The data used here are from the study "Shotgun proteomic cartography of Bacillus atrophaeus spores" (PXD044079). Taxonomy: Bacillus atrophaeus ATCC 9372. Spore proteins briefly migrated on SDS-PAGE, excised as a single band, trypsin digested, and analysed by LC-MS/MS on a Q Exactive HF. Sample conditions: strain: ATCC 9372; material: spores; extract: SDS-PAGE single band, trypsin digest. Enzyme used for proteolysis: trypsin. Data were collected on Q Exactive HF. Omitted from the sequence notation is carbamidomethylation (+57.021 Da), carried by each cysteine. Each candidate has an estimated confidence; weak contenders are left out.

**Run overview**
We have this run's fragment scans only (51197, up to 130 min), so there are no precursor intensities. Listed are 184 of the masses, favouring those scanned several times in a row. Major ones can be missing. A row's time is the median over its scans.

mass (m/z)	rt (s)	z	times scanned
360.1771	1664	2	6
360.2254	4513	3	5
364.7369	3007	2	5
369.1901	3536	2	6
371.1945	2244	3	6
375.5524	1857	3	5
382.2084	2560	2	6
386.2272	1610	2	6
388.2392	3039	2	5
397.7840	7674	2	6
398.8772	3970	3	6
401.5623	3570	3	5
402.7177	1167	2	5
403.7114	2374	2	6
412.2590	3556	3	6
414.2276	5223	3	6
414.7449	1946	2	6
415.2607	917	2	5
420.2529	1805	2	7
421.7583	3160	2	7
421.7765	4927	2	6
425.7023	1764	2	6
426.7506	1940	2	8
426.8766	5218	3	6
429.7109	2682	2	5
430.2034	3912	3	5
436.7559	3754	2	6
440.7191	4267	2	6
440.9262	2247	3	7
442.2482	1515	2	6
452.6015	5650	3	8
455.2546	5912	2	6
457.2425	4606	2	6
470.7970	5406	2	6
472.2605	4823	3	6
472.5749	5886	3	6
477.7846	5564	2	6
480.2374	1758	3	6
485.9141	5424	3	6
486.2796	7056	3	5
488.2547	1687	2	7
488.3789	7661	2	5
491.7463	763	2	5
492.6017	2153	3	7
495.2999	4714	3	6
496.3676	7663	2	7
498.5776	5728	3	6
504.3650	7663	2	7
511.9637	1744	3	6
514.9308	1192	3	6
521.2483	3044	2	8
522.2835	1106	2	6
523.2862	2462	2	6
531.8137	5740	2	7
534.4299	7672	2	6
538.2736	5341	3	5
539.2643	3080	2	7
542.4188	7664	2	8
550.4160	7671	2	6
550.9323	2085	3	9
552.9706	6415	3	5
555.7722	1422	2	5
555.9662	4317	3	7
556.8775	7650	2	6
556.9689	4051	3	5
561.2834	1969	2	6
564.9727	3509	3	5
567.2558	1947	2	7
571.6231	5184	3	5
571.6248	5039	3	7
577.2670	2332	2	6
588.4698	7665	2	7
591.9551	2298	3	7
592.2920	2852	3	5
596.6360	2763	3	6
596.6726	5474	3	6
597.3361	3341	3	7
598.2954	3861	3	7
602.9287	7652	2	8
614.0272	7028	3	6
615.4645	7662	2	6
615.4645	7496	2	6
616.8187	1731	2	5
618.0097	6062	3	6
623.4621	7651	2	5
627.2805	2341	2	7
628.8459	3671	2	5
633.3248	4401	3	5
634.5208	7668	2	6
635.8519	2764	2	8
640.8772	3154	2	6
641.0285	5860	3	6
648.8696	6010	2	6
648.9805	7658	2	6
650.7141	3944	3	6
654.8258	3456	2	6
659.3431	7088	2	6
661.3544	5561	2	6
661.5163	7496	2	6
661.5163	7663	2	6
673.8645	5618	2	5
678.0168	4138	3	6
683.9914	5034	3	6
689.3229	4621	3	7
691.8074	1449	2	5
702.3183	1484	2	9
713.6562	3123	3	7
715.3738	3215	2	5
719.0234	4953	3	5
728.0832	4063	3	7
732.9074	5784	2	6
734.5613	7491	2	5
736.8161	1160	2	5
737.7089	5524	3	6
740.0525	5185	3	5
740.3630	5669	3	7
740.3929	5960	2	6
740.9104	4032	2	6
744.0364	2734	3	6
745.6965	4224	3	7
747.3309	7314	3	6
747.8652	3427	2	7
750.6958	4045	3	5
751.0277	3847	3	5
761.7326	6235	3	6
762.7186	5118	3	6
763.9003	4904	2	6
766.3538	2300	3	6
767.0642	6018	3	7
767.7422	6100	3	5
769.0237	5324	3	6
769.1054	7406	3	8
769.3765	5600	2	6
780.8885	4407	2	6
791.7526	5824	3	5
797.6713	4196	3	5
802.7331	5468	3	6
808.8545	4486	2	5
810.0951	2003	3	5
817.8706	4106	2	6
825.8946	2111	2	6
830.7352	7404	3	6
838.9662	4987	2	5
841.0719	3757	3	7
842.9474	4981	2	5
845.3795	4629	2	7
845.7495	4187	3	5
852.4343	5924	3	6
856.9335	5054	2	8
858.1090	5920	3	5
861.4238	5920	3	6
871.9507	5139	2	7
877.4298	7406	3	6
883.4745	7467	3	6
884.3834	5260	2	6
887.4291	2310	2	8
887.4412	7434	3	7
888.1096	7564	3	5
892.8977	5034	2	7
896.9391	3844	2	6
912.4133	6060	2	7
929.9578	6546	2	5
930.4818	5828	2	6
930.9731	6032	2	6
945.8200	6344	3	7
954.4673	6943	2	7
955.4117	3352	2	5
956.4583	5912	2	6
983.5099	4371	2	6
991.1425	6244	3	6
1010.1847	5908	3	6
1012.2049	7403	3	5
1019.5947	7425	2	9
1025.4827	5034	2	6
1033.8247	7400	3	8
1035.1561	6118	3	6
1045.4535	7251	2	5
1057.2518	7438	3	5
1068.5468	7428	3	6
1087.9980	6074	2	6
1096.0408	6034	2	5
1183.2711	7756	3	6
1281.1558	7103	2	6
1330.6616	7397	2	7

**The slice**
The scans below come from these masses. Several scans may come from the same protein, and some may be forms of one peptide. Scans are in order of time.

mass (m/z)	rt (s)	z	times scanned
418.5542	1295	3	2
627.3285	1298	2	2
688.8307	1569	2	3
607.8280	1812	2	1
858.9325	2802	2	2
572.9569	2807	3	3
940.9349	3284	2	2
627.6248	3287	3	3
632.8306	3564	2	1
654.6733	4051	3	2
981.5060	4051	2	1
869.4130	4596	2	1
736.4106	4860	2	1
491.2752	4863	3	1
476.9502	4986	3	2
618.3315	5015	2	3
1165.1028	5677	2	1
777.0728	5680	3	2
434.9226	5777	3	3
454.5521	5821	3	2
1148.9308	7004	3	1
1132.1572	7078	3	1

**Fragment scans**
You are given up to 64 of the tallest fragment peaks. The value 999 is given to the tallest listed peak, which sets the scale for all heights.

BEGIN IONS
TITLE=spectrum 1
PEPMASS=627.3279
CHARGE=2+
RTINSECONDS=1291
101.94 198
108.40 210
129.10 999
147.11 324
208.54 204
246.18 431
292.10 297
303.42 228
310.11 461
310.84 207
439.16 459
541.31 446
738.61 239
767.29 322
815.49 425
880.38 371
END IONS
Identified fragments: 147.11 -> y1+ +K, 246.18 -> y2+ +V, 815.49 -> y7+, 541.31 -> y9++ +HE, 310.11 -> b3+ +GDH, 439.16 -> b4+ +E, 767.29 -> b7+ +VND, 880.38 -> b8+ +I, 129.10 -> y1-H2O+, 292.10 -> b3-H2O+
Candidate: GDHEVNDIKVK
Estimated probability: 99%
Protein: Proline--tRNA ligase (proS, A0ABN3Z888)

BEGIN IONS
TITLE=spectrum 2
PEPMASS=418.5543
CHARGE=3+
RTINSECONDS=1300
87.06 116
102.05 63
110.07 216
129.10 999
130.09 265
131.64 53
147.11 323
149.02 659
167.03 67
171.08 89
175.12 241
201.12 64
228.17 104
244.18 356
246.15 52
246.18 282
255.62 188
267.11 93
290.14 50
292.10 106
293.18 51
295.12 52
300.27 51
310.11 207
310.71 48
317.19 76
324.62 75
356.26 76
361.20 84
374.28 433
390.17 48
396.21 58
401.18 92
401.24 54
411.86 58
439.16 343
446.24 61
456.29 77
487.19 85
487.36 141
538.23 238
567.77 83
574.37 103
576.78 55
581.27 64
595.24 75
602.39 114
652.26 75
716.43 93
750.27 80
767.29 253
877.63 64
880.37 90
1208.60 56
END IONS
Same neutral mass as scan 1, in a different charge state and at about the same time. Recurring here: scan 1's b3+, b4+, b7+, b8+, y1+ and y2+.
Identified fragments: 147.11 -> y1+ +K, 246.18 -> y2+ +V, 374.28 -> y3+ +K, 487.36 -> y4+ +I, 244.18 -> y4++, 602.39 -> y5+ +D, 716.43 -> y6+ +N, 361.20 -> y9+++ +HEV, 310.11 -> b3+ +GDH, 439.16 -> b4+ +E, 538.23 -> b5+ +V, 652.26 -> b6+ +N, 767.29 -> b7+ +D, 880.37 -> b8+ +I, 129.10 -> y1-H2O+, 130.09 -> y1-NH3+, 228.17 -> y2-H2O+, 356.26 -> y3-H2O+, 293.18 -> y5-NH3++, 292.10 -> b3-H2O+, 750.27 -> b7-NH3+, 267.11 -> internal HE, 87.06 -> imm(N), 102.05 -> imm(E), 110.07 -> imm(H)
Candidate: GDHEVNDIKVK
Estimated probability: 99%
Protein: Proline--tRNA ligase (proS, A0ABN3Z888)

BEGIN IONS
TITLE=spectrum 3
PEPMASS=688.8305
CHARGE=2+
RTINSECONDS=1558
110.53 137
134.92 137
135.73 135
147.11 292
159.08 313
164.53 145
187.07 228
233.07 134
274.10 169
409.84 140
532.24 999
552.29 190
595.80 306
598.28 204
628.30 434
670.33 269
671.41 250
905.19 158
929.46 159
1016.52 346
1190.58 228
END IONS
Identified fragments: 147.11 -> y1+ +K, 671.41 -> y6+, 1016.52 -> y9+ +SEE, 552.29 -> y10++ +S, 1190.58 -> y11+ +S, 595.80 -> y11++, 187.07 -> b2+ +DA, 274.10 -> b3+ +S, 159.08 -> a2+
Candidate: DASSSEEPKGLEK
Estimated probability: 90%
Protein: Proline--tRNA ligase (proS, A0ABN3Z888)

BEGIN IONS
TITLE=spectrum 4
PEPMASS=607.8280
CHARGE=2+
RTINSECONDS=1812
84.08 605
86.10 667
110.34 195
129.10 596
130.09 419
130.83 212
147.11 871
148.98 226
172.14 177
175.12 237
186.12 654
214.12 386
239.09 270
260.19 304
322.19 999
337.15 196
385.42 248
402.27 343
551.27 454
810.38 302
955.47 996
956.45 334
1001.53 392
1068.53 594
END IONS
Identified fragments: 147.11 -> y1+ +K, 260.19 -> y2+ +I, 402.27 -> y4+ +AA, 1001.53 -> y9+, 214.12 -> b2+ +NV, 955.47 -> b9+, 1068.53 -> b10+ +I, 129.10 -> y1-H2O+, 130.09 -> y1-NH3+, 186.12 -> a2+, 84.08 -> imm(K-NH3), 86.10 -> imm(L/I)
Candidate: NVNVDRDAAIK
Estimated probability: 90%
Protein: Proline--tRNA ligase (proS, A0ABN3Z888)

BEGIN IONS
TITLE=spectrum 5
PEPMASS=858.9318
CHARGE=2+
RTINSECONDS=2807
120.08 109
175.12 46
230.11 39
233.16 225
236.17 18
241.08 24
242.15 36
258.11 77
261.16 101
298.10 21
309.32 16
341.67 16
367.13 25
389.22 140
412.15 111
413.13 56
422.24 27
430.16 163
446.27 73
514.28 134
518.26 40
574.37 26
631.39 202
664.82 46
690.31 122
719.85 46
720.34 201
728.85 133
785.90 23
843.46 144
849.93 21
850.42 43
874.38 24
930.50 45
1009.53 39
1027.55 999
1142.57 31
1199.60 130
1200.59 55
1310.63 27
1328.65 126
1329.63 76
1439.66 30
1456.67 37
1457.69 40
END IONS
Identified fragments: 175.12 -> y1+ +R, 446.27 -> y4+ +GTI, 574.37 -> y5+ +K, 631.39 -> y6+ +G, 843.46 -> y8+ +PD, 422.24 -> y8++, 930.50 -> y9+ +S, 1027.55 -> y10+ +P, 514.28 -> y10++, 1142.57 -> y11+ +D, 1199.60 -> y12+ +G, 1328.65 -> y13+ +E, 728.85 -> y14++ +Q, 261.16 -> b2+ +FI, 389.22 -> b3+ +Q, 518.26 -> b4+ +E, 690.31 -> b6+ +GD, 874.38 -> b8+ +PS, 664.82 -> b13++, 1009.53 -> y10-H2O+, 1310.63 -> y13-H2O+, 1439.66 -> y14-NH3+, 719.85 -> y14-H2O++, 720.34 -> y14-NH3++, 233.16 -> a2+, 849.93 -> precursor-H2O++, 850.42 -> precursor-NH3++, 230.11 -> internal QE-CO, 242.15 -> internal IQ, 258.11 -> internal QE, 430.16 -> internal QEGD, 120.08 -> imm(F)
Candidate: FIQEGDPSPDGKGTIR
Estimated probability: 99%
Protein: Proline--tRNA ligase (proS, A0ABN3Z888)

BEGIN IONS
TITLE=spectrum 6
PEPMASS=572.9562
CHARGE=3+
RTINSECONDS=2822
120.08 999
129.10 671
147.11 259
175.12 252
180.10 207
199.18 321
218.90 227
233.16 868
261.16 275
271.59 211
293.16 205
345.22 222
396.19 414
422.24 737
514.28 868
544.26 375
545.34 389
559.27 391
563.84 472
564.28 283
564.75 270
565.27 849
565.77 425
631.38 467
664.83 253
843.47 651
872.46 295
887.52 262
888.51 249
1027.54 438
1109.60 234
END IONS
The same neutral mass as scan 5, in a different charge state and at about the same time. The peaks in common include that scan's b2+, y1+, y6+, y8+, y8++, y10+ and y10++.
Identified fragments: 175.12 -> y1+ +R, 631.38 -> y6+, 843.47 -> y8+ +PD, 422.24 -> y8++, 1027.54 -> y10+ +PS, 514.28 -> y10++, 664.83 -> y13++ +EGD, 261.16 -> b2+ +FI, 233.16 -> a2+, 120.08 -> imm(F)
Candidate: FIQEGDPSPDGKGTIR
Estimated probability: 90%
Protein: Proline--tRNA ligase (proS, A0ABN3Z888)

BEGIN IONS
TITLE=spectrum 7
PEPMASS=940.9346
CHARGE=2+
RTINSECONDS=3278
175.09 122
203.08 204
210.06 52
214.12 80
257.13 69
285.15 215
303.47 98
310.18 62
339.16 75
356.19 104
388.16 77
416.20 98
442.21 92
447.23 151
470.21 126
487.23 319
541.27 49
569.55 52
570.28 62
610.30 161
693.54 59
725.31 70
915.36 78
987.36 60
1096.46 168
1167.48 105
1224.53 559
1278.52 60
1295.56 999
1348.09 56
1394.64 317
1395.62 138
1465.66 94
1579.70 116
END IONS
Identified fragments: 310.18 -> y2+ +YK, 447.23 -> y3+ +H, 610.30 -> y4+ +Y, 725.31 -> y5+ +D, 1096.46 -> y8+ +NEQ, 1224.53 -> y10+ +GA, 1295.56 -> y11+ +A, 1394.64 -> y12+ +V, 1465.66 -> y13+ +A, 1579.70 -> y14+ +N, 203.08 -> b2+ +AM, 416.20 -> b4+ +VN, 487.23 -> b5+ +A, 1278.52 -> y11-NH3+, 470.21 -> b5-NH3+, 175.09 -> a2+, 214.12 -> internal VN, 285.15 -> internal VNA, 356.19 -> internal NAVA
Candidate: AMVNAVAGANEQDYHYK
Estimated probability: 99%
Protein: Proline--tRNA ligase (proS, A0ABN3Z888)

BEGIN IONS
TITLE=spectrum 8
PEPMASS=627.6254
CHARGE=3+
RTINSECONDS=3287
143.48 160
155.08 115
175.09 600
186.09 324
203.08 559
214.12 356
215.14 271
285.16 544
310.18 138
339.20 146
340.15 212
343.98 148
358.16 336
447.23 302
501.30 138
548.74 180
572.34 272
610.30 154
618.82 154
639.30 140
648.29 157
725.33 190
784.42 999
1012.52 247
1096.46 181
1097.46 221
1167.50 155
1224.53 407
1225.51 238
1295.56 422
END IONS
The same neutral mass as scan 7, in a different charge state and at about the same time. Recurring here: scan 7's b2+, y2+, y3+, y4+, y5+, y8+, y10+ and y11+.
Identified fragments: 310.18 -> y2+ +YK, 447.23 -> y3+ +H, 610.30 -> y4+ +Y, 725.33 -> y5+ +D, 1096.46 -> y8+ +NEQ, 548.74 -> y8++, 1167.50 -> y9+ +A, 1224.53 -> y10+ +G, 1295.56 -> y11+ +A, 648.29 -> y11++, 203.08 -> b2+ +AM, 175.09 -> a2+, 186.09 -> internal NA, 214.12 -> internal VN, 285.16 -> internal VNA, 1097.46 -> y8+ isotope
Candidate: AMVNAVAGANEQDYHYK
Estimated probability: 99%
Protein: Proline--tRNA ligase (proS, A0ABN3Z888)

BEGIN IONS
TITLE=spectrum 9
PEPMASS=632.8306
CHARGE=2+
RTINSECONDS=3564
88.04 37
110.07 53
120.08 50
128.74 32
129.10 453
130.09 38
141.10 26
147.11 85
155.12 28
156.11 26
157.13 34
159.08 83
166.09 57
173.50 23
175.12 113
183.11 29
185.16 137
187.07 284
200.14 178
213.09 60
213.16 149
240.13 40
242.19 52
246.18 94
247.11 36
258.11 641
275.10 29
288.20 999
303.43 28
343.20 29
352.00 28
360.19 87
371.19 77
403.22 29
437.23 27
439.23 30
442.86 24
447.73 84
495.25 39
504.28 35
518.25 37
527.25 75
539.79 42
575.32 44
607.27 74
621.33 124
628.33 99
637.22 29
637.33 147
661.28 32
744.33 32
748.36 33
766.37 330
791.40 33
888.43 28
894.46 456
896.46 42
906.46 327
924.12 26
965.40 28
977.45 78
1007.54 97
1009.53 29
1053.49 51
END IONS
Identified fragments: 175.12 -> y1+ +R, 288.20 -> y2+ +L, 403.22 -> y3+ +D, 637.33 -> y5+ +YA, 766.37 -> y6+ +E, 894.46 -> y7+ +K, 447.73 -> y7++, 1007.54 -> y8+ +I, 504.28 -> y8++, 539.79 -> y9++ +A, 575.32 -> y10++ +A, 187.07 -> b2+ +DA, 258.11 -> b3+ +A, 371.19 -> b4+ +I, 628.33 -> b6+ +KE, 791.40 -> b7+ +Y, 977.45 -> b9+ +AD, 748.36 -> y6-H2O+, 439.23 -> y7-NH3++, 88.04 -> a1+, 159.08 -> a2+, 343.20 -> a4+, 242.19 -> internal IK
Candidate: DAAIKEYADLR
Estimated probability: 99%
Protein: Proline--tRNA ligase (proS, A0ABN3Z888)

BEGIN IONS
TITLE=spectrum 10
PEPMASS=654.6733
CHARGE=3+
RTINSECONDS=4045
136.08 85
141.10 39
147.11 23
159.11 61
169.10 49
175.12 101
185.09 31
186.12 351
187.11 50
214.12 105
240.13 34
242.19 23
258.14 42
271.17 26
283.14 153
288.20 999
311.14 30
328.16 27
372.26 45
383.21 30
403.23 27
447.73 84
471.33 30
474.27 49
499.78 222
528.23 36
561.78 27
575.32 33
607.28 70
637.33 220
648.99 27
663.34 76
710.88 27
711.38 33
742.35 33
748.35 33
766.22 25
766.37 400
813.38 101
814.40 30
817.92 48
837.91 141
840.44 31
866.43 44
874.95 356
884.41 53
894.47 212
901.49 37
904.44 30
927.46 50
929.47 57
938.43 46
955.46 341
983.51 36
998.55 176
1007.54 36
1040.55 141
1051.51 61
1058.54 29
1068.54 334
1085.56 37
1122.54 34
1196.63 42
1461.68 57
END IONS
Against scan 9, this peptide measures about 697.35 Da heavier. Recurring here: scan 9's y2+, y3+, y5+, y6+, y7+, y7++, y8+ and y10++. Moved by the same mass: scan 9's b2+ to 884.41 (b8+ here), b3+ to 955.46 (b9+ here), b4+ to 1068.54 (b10+ here).
Identified fragments: 175.12 -> y1+ +R, 288.20 -> y2+ +L, 403.23 -> y3+ +D, 474.27 -> y4+ +A, 637.33 -> y5+ +Y, 766.37 -> y6+ +E, 894.47 -> y7+ +K, 447.73 -> y7++, 1007.54 -> y8+ +I, 575.32 -> y10++ +AA, 710.88 -> y12++ +RD, 817.92 -> y14++ +VD, 874.95 -> y15++ +N, 214.12 -> b2+ +NV, 328.16 -> b3+ +N, 813.38 -> b7+, 884.41 -> b8+ +A, 955.46 -> b9+ +A, 1068.54 -> b10+ +I, 1196.63 -> b11+ +K, 663.34 -> b12++ +E, 837.91 -> b15++ +YAD, 271.17 -> y2-NH3+, 748.35 -> y6-H2O+, 866.43 -> y15-NH3++, 311.14 -> b3-NH3+, 938.43 -> b9-NH3+, 1051.51 -> b10-NH3+, 186.12 -> a2+, 927.46 -> a9+, 1040.55 -> a10+, 648.99 -> precursor-NH3+++, 240.13 -> internal KE-H2O, 242.19 -> internal IK, 258.14 -> internal KE, 136.08 -> imm(Y), 711.38 -> y12++ isotope
Candidate: NVNVDRDAAIKEYADLR
Estimated probability: 99%
Protein: Proline--tRNA ligase (proS, A0ABN3Z888)

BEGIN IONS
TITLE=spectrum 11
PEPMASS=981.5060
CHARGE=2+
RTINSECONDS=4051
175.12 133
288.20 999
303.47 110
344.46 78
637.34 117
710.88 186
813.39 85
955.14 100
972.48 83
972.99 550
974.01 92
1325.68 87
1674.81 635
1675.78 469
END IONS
The same neutral mass as scan 10, in a different charge state and at about the same time. The peaks in common include that scan's b7+, y1+, y2+, y5+ and y12++.
Identified fragments: 175.12 -> y1+ +R, 288.20 -> y2+ +L, 637.34 -> y5+ +YAD, 710.88 -> y12++, 813.39 -> b7+, 1325.68 -> b12+, 1674.81 -> b15+ +YAD, 972.99 -> precursor-NH3++
Candidate: NVNVDRDAAIKEYADLR
Estimated probability: 90%
Protein: Proline--tRNA ligase (proS, A0ABN3Z888)

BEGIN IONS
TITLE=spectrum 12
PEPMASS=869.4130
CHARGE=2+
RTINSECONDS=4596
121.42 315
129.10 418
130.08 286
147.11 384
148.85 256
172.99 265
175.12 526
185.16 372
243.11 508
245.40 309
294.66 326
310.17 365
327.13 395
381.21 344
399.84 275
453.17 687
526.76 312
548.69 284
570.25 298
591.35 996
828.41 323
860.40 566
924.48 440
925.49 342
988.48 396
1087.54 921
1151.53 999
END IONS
Identified fragments: 147.11 -> y1+ +K, 310.17 -> y2+ +Y, 381.21 -> y3+ +A, 591.35 -> y5+ +PL, 988.48 -> y8+ +SYM(ox), 1151.53 -> y9+ +Y, 243.11 -> b2+ +QN, 129.10 -> y1-H2O+, 130.08 -> y1-NH3+, 924.48 -> y8-CH4SO+, 1087.54 -> y9-CH4SO+, 327.13 -> b3-NH3+, 570.25 -> b6-NH3+, 860.40 -> precursor-H2O++
Candidate: QNTSGVYSYM(ox)PLAYK
Estimated probability: 99%
Protein: Proline--tRNA ligase (proS, A0ABN3Z888)

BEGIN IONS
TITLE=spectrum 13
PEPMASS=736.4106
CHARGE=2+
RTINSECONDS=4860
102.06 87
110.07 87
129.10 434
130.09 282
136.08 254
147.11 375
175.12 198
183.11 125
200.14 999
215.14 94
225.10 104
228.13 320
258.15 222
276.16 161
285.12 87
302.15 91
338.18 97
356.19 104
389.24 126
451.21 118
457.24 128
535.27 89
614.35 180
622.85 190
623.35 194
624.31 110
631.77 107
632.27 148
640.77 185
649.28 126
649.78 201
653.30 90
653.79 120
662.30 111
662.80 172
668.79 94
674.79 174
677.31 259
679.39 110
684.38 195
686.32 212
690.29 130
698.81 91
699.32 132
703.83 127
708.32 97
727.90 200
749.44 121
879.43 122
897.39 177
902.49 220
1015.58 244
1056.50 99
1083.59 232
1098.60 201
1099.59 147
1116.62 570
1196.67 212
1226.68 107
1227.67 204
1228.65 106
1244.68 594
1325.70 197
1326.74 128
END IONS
Identified fragments: 147.11 -> y1+ +K, 276.16 -> y2+ +E, 389.24 -> y3+ +L, 902.49 -> y7+, 1015.58 -> y8+ +I, 1116.62 -> y9+ +T, 1244.68 -> y10+ +Q, 622.85 -> y10++, 679.39 -> y11++ +I, 228.13 -> b2+ +NI, 356.19 -> b3+ +Q, 457.24 -> b4+ +T, 1083.59 -> b9+, 1196.67 -> b10+ +L, 1325.70 -> b11+ +E, 129.10 -> y1-H2O+, 130.09 -> y1-NH3+, 258.15 -> y2-H2O+, 1098.60 -> y9-H2O+, 1099.59 -> y9-NH3+, 1226.68 -> y10-H2O+, 1227.67 -> y10-NH3+, 338.18 -> b3-H2O+, 200.14 -> a2+, 727.90 -> precursor-NH3++, 215.14 -> internal TI, 102.06 -> imm(E), 623.35 -> y10++ isotope
Candidate: NIQTIVREELEK
Estimated probability: 99%
Protein: Proline--tRNA ligase (proS, A0ABN3Z888)

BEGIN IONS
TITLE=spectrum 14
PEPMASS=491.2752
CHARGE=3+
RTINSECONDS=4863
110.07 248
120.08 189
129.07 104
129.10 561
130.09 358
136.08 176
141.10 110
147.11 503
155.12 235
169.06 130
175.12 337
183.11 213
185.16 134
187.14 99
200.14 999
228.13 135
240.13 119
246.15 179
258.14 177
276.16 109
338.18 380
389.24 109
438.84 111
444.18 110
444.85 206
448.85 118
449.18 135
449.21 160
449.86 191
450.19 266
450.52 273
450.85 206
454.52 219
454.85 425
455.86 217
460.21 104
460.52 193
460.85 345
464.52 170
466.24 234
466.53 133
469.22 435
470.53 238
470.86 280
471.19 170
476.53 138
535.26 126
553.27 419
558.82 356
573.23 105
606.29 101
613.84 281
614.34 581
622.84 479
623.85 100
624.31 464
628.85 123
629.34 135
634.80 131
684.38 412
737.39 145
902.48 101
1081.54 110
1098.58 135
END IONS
The same neutral mass as scan 13, at another charge and at about the same time. Recurring here: scan 13's b2+, y1+, y2+, y3+, y7+ and y10++.
Identified fragments: 147.11 -> y1+ +K, 276.16 -> y2+ +E, 389.24 -> y3+ +L, 902.48 -> y7+, 558.82 -> y9++ +TI, 622.84 -> y10++ +Q, 228.13 -> b2+ +NI, 129.10 -> y1-H2O+, 130.09 -> y1-NH3+, 258.14 -> y2-H2O+, 613.84 -> y10-H2O++, 614.34 -> y10-NH3++, 338.18 -> b3-H2O+, 200.14 -> a2+
Candidate: NIQTIVREELEK
Estimated probability: 99%
Protein: Proline--tRNA ligase (proS, A0ABN3Z888)

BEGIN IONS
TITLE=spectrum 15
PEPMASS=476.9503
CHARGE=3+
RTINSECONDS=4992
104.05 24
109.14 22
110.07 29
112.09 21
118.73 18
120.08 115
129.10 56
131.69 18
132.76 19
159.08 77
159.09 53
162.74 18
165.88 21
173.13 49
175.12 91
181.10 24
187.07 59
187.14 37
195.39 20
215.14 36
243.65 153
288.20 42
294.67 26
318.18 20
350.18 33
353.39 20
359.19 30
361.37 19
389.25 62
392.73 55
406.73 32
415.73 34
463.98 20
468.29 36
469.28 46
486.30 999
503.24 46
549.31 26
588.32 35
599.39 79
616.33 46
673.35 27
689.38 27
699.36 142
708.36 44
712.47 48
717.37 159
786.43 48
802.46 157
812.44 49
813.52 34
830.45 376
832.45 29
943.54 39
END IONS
Identified fragments: 175.12 -> y1+ +R, 288.20 -> y2+ +L, 389.25 -> y3+ +T, 486.30 -> y4+ +P, 243.65 -> y4++, 599.39 -> y5+ +I, 712.47 -> y6+ +L, 813.52 -> y7+ +T, 503.24 -> b4+, 616.33 -> b5+ +L, 717.37 -> b6+ +T, 359.19 -> b6++, 830.45 -> b7+ +L, 415.73 -> b7++, 943.54 -> b8+ +I, 468.29 -> y4-H2O+, 469.28 -> y4-NH3+, 699.36 -> b6-H2O+, 350.18 -> b6-H2O++, 812.44 -> b7-H2O+, 406.73 -> b7-H2O++, 588.32 -> a5+, 689.38 -> a6+, 802.46 -> a7+, 187.14 -> internal LT-CO, 215.14 -> internal LT, 104.05 -> imm(M), 112.09 -> imm(R-NH3)
Candidate: MRQSLTLIPTLR
Estimated probability: 99%
Protein: Proline--tRNA ligase (proS, A0ABN3Z888)

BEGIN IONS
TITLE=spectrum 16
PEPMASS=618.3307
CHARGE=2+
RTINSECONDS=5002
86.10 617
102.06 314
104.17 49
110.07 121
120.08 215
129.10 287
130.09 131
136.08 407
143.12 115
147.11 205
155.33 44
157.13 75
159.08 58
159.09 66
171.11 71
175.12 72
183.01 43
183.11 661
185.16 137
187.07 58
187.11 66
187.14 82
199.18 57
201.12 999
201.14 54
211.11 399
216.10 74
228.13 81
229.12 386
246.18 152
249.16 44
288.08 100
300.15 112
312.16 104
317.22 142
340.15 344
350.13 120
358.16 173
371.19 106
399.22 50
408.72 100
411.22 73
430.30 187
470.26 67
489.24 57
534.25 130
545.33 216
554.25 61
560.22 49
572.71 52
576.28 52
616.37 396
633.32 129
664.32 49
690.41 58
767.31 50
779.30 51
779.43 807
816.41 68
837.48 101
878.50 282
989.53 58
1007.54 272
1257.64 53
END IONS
Identified fragments: 147.11 -> y1+ +K, 246.18 -> y2+ +V, 317.22 -> y3+ +A, 430.30 -> y4+ +L, 545.33 -> y5+ +D, 616.37 -> y6+ +A, 779.43 -> y7+ +Y, 878.50 -> y8+ +V, 1007.54 -> y9+ +E, 229.12 -> b2+ +EV, 358.16 -> b3+ +E, 129.10 -> y1-H2O+, 130.09 -> y1-NH3+, 989.53 -> y9-H2O+, 211.11 -> b2-H2O+, 340.15 -> b3-H2O+, 102.06 -> a1+, 201.12 -> a2+, 143.12 -> internal AV-CO, 159.08 -> internal AD-CO, 171.11 -> internal AV, 187.07 -> internal AD, 300.15 -> internal ADL, 350.13 -> internal YAD, 371.19 -> internal ADLA, 399.22 -> internal DLAV, 86.10 -> imm(L/I), 136.08 -> imm(Y)
Candidate: EVEVYADLAVK
Estimated probability: 99%
Protein: Proline--tRNA ligase (proS, A0ABN3Z888)

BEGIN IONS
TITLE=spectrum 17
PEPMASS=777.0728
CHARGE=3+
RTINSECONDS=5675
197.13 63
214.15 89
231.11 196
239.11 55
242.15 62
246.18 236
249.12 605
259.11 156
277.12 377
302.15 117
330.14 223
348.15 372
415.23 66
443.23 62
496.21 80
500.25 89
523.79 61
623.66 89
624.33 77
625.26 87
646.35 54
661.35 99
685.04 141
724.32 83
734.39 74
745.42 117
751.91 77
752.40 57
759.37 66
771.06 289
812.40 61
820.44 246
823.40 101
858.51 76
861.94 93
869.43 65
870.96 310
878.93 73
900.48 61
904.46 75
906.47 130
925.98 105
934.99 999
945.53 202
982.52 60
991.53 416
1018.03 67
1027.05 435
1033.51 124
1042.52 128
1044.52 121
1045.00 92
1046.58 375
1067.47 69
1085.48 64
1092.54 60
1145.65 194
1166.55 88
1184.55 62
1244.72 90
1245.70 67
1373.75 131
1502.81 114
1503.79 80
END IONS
Identified fragments: 246.18 -> y2+ +VK, 646.35 -> y5+ +RDE, 745.42 -> y6+ +V, 858.51 -> y7+ +L, 945.53 -> y8+ +S, 1046.58 -> y9+ +T, 523.79 -> y9++, 1145.65 -> y10+ +V, 1244.72 -> y11+ +V, 1373.75 -> y12+ +E, 1502.81 -> y13+ +E, 751.91 -> y13++, 820.44 -> y14++ +H, 870.96 -> y15++ +T, 906.47 -> y16++ +A, 934.99 -> y17++ +G, 991.53 -> y18++ +L, 661.35 -> y18+++, 1027.05 -> y19++ +A, 685.04 -> y19+++, 277.12 -> b2+ +EF, 348.15 -> b3+ +A, 1085.48 -> b10+, 1184.55 -> b11+ +V, 1042.52 -> b19++, 861.94 -> y15-H2O++, 925.98 -> y17-H2O++, 982.52 -> y18-H2O++, 1018.03 -> y19-H2O++, 259.11 -> b2-H2O+, 330.14 -> b3-H2O+, 443.23 -> b4-H2O+, 500.25 -> b5-H2O+, 1067.47 -> b10-H2O+, 1166.55 -> b11-H2O+, 1033.51 -> b19-H2O++, 249.12 -> a2+, 771.06 -> precursor-H2O+++, 239.11 -> internal TH, 242.15 -> internal ALG
Candidate: EFALGATHEEVVTSLVRDEVK
Estimated probability: 99%
Protein: Proline--tRNA ligase (proS, A0ABN3Z888)

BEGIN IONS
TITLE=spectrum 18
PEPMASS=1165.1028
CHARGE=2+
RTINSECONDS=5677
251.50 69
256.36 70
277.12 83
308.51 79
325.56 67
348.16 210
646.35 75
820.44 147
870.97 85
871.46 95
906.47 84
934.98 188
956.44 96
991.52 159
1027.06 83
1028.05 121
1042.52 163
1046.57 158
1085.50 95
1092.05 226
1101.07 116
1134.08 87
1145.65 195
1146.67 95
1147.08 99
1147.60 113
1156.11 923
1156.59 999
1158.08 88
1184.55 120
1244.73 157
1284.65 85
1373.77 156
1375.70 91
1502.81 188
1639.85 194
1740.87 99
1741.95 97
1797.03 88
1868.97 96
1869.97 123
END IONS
The same neutral mass as scan 17, at another charge and at about the same time. The peaks in common include that scan's y12+, y13+, y14++, y15++, y16++, y17++, y18++ and y19++.
Identified fragments: 646.35 -> y5+, 1046.57 -> y9+, 1145.65 -> y10+ +V, 1244.73 -> y11+ +V, 1373.77 -> y12+ +E, 1502.81 -> y13+ +E, 1639.85 -> y14+ +H, 820.44 -> y14++, 870.97 -> y15++ +T, 906.47 -> y16++ +A, 1868.97 -> y17+ +G, 934.98 -> y17++, 991.52 -> y18++ +L, 1027.06 -> y19++ +A, 277.12 -> b2+ +EF, 348.16 -> b3+ +A, 956.44 -> b9+, 1085.50 -> b10+ +E, 1184.55 -> b11+ +V, 1042.52 -> b19++, 1092.05 -> b20++ +V, 1156.11 -> precursor-H2O++, 1156.59 -> precursor-NH3++, 1869.97 -> y17+ isotope
Candidate: EFALGATHEEVVTSLVRDEVK
Estimated probability: 99%
Protein: Proline--tRNA ligase (proS, A0ABN3Z888)

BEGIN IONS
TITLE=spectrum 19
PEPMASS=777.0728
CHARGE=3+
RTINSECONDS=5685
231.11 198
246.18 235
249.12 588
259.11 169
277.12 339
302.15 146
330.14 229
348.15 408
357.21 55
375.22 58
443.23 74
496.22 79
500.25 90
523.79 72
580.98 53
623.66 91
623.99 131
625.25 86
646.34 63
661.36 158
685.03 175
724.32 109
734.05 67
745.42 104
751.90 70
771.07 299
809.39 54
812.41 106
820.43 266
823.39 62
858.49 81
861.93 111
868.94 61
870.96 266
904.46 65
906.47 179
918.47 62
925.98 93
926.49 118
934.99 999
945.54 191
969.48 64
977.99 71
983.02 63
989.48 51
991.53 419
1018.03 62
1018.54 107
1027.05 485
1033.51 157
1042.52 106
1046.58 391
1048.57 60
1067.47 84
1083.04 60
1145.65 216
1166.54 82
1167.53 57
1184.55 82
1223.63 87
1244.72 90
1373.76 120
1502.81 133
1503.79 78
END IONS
Same precursor as scan 17 and at about the same time. Shared peaks include that scan's y14++, y15++, y16++, y17++, y18++, y18+++, y19++ and y19+++.
Identified fragments: 246.18 -> y2+ +VK, 375.22 -> y3+ +E, 646.34 -> y5+ +RD, 745.42 -> y6+ +V, 858.49 -> y7+ +L, 945.54 -> y8+ +S, 1046.58 -> y9+ +T, 523.79 -> y9++, 1145.65 -> y10+ +V, 1244.72 -> y11+ +V, 1373.76 -> y12+ +E, 1502.81 -> y13+ +E, 751.90 -> y13++, 820.43 -> y14++ +H, 870.96 -> y15++ +T, 906.47 -> y16++ +A, 934.99 -> y17++ +G, 991.53 -> y18++ +L, 661.36 -> y18+++, 1027.05 -> y19++ +A, 685.03 -> y19+++, 734.05 -> y20+++ +F, 277.12 -> b2+ +EF, 348.15 -> b3+ +A, 1184.55 -> b11+, 977.99 -> b18++, 1042.52 -> b19++ +E, 357.21 -> y3-H2O+, 925.98 -> y17-H2O++, 983.02 -> y18-NH3++, 1018.03 -> y19-H2O++, 1018.54 -> y19-NH3++, 259.11 -> b2-H2O+, 330.14 -> b3-H2O+, 443.23 -> b4-H2O+, 500.25 -> b5-H2O+, 809.39 -> b8-H2O+, 1067.47 -> b10-H2O+, 1166.54 -> b11-H2O+, 969.48 -> b18-NH3++, 1033.51 -> b19-H2O++, 1083.04 -> b20-H2O++, 249.12 -> a2+, 771.07 -> precursor-H2O+++, 926.49 -> y17-H2O++ isotope
Candidate: EFALGATHEEVVTSLVRDEVK
Estimated probability: 99%
Protein: Proline--tRNA ligase (proS, A0ABN3Z888)

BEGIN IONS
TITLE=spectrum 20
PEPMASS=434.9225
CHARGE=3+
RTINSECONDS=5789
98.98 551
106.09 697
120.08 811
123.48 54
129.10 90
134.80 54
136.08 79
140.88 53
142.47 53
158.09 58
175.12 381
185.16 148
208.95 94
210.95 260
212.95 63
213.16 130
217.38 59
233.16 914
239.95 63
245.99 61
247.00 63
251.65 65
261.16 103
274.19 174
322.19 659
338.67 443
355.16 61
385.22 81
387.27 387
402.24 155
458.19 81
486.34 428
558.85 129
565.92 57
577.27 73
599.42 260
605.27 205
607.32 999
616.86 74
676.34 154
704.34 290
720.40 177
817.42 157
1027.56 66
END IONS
Identified fragments: 175.12 -> y1+ +R, 274.19 -> y2+ +V, 387.27 -> y3+ +L, 486.34 -> y4+ +V, 599.42 -> y5+ +L, 558.85 -> y9++, 458.19 -> b4+, 605.27 -> b5+ +F, 704.34 -> b6+ +V, 817.42 -> b7+ +L, 158.09 -> y1-NH3+, 577.27 -> a5+, 676.34 -> a6+, 120.08 -> imm(F)
Candidate: ADDRFVLVLVR
Estimated probability: 99%
Protein: Proline--tRNA ligase (proS, A0ABN3Z888)

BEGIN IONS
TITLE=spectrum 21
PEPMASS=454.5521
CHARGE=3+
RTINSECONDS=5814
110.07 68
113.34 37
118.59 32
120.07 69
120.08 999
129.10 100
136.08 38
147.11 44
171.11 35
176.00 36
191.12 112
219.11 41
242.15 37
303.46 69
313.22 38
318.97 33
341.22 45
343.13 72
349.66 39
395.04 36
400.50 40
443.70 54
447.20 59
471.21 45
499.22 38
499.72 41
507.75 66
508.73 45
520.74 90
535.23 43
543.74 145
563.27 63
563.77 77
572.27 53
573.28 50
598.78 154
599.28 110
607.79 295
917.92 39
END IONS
Identified fragments: 147.11 -> y1+ +K, 507.75 -> y9++, 572.27 -> y10++ +E, 607.79 -> y11++ +A, 219.11 -> b2+ +FA, 129.10 -> y1-H2O+, 563.27 -> y10-H2O++, 598.78 -> y11-H2O++, 599.28 -> y11-NH3++, 191.12 -> a2+, 171.11 -> internal GI, 120.08 -> imm(F), 563.77 -> y10-H2O++ isotope
Candidate: FAEGIEVGQVFK and a calcium ion in place of two protons (+37.947 Da), position not fixed by the fragments
Estimated probability: 35%
Competing matches: none of these, probability 65%
Protein: Proline--tRNA ligase (proS, A0ABN3Z888), if the peptide is right

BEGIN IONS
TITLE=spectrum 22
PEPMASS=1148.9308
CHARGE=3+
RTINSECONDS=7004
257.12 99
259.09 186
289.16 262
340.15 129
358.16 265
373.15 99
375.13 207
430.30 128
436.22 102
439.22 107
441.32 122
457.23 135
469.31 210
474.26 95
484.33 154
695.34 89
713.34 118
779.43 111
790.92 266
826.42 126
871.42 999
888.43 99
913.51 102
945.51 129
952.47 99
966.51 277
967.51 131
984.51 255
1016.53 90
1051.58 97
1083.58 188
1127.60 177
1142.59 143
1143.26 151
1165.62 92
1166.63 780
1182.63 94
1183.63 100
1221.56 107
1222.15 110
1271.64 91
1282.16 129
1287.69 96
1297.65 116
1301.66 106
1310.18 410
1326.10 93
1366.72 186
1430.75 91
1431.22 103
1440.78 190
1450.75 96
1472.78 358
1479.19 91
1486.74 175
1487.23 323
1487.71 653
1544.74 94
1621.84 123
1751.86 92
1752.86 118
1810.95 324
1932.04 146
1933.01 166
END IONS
Identified fragments: 430.30 -> y4+, 779.43 -> y7+ +YAD, 1932.04 -> y18+, 966.51 -> y18++, 1166.63 -> y22++, 1310.18 -> y25++ +GTE, 1366.72 -> y26++ +L, 1430.75 -> y27++ +Q, 259.09 -> b2+ +EE, 358.16 -> b3+ +V, 457.23 -> b4+ +V, 713.34 -> b6+ +QQ, 826.42 -> b7+ +L, 1222.15 -> y23-H2O++, 1301.66 -> y25-NH3++, 340.15 -> b3-H2O+, 439.22 -> b4-H2O+, 695.34 -> b6-H2O+, 1143.26 -> precursor-NH3+++
Candidate: EEVVQQLGTEPGFVGPVEVSKEVEVYADLAVK
Estimated probability: 90%
Protein: Proline--tRNA ligase (proS, A0ABN3Z888)

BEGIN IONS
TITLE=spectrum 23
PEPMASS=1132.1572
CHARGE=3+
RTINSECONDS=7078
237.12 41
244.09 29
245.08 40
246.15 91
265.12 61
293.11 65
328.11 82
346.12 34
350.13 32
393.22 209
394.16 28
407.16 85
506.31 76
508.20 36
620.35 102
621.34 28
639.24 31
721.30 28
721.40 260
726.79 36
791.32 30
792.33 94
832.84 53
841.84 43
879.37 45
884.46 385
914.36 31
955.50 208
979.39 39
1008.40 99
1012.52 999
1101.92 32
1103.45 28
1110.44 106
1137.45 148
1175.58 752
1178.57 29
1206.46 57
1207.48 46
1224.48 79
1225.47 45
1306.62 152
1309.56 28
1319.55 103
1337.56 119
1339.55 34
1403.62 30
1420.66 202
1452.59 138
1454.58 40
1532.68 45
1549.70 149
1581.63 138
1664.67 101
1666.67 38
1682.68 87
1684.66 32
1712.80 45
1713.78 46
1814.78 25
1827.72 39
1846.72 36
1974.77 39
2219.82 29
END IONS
Identified fragments: 246.15 -> y2+ +AR, 393.22 -> y3+ +F, 506.31 -> y4+ +I, 620.35 -> y5+ +N, 721.40 -> y6+ +T, 884.46 -> y7+ +Y, 955.50 -> y8+ +A, 1012.52 -> y9+ +G, 1175.58 -> y10+ +Y, 1306.62 -> y11+ +M, 1420.66 -> y12+ +N, 1549.70 -> y13+ +E, 1712.80 -> y14+ +Y, 350.13 -> b3+ +DAY, 721.30 -> b6+ +SFH, 792.33 -> b7+ +A, 879.37 -> b8+ +S, 1008.40 -> b9+ +E, 1137.45 -> b10+ +E, 1224.48 -> b11+ +S, 1337.56 -> b12+ +L, 1452.59 -> b13+ +D, 726.79 -> b13++, 1581.63 -> b14+ +E, 791.32 -> b14++, 1682.68 -> b15+ +T, 841.84 -> b15++, 1974.77 -> b17+ +YE, 1110.44 -> b19++ +NM, 1403.62 -> y12-NH3+, 1532.68 -> y13-NH3+, 1206.46 -> b11-H2O+, 1319.55 -> b12-H2O+, 1664.67 -> b15-H2O+, 832.84 -> b15-H2O++, 1827.72 -> b16-H2O+, 914.36 -> b16-H2O++, 1101.92 -> b19-NH3++, 1309.56 -> a12+, 237.12 -> internal TY-CO, 244.09 -> internal EN, 245.08 -> internal DE, 265.12 -> internal TY, 293.11 -> internal YE, 328.11 -> internal SEE-H2O, 346.12 -> internal SEE, 394.16 -> internal ETY, 407.16 -> internal YEN, 508.20 -> internal TYEN
Candidate: DAYSFHASEESLDETYENMYGAYTNIFAR
Estimated probability: 99%
Protein: Proline--tRNA ligase (proS, A0ABN3Z888)

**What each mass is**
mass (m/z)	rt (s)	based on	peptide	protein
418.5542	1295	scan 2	GDHEVNDIKVK	proS
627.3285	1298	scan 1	GDHEVNDIKVK	proS
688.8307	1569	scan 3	DASSSEEPKGLEK	proS
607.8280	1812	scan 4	NVNVDRDAAIK	proS
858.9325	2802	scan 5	FIQEGDPSPDGKGTIR	proS
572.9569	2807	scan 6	FIQEGDPSPDGKGTIR	proS
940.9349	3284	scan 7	AMVNAVAGANEQDYHYK	proS
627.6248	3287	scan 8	AMVNAVAGANEQDYHYK	proS
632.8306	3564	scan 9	DAAIKEYADLR	proS
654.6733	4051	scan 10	NVNVDRDAAIKEYADLR	proS
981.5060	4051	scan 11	NVNVDRDAAIKEYADLR	proS
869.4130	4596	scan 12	QNTSGVYSYM(ox)PLAYK	proS
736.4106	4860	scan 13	NIQTIVREELEK	proS
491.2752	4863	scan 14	NIQTIVREELEK	proS
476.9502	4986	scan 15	MRQSLTLIPTLR	proS
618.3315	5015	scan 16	EVEVYADLAVK	proS
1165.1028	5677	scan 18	EFALGATHEEVVTSLVRDEVK	proS
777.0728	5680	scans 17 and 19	EFALGATHEEVVTSLVRDEVK	proS
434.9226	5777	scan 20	ADDRFVLVLVR	proS
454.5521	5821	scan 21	FAEGIEVGQVFK and a calcium ion in place of two protons (+37.947 Da), position not fixed by the fragments (only a guess)	proS, if the peptide is right
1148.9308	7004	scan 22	EEVVQQLGTEPGFVGPVEVSKEVEVYADLAVK	proS
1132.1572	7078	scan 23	DAYSFHASEESLDETYENMYGAYTNIFAR	proS

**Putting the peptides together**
- Scans 1, 2, 3, 4, 5, 6, 7, 8, 9, 10, 11, 12, 13, 14, 15, 16, 17, 18, 19, 20, 22 and 23: 15 peptides of Proline--tRNA ligase (proS, A0ABN3Z888). These scans cover residues 1-12, 34-48, 52-63, 103-123, 159-187, 242-254, 285-306 and 320-401 of its 564 residues. Scan 21 may belong here too.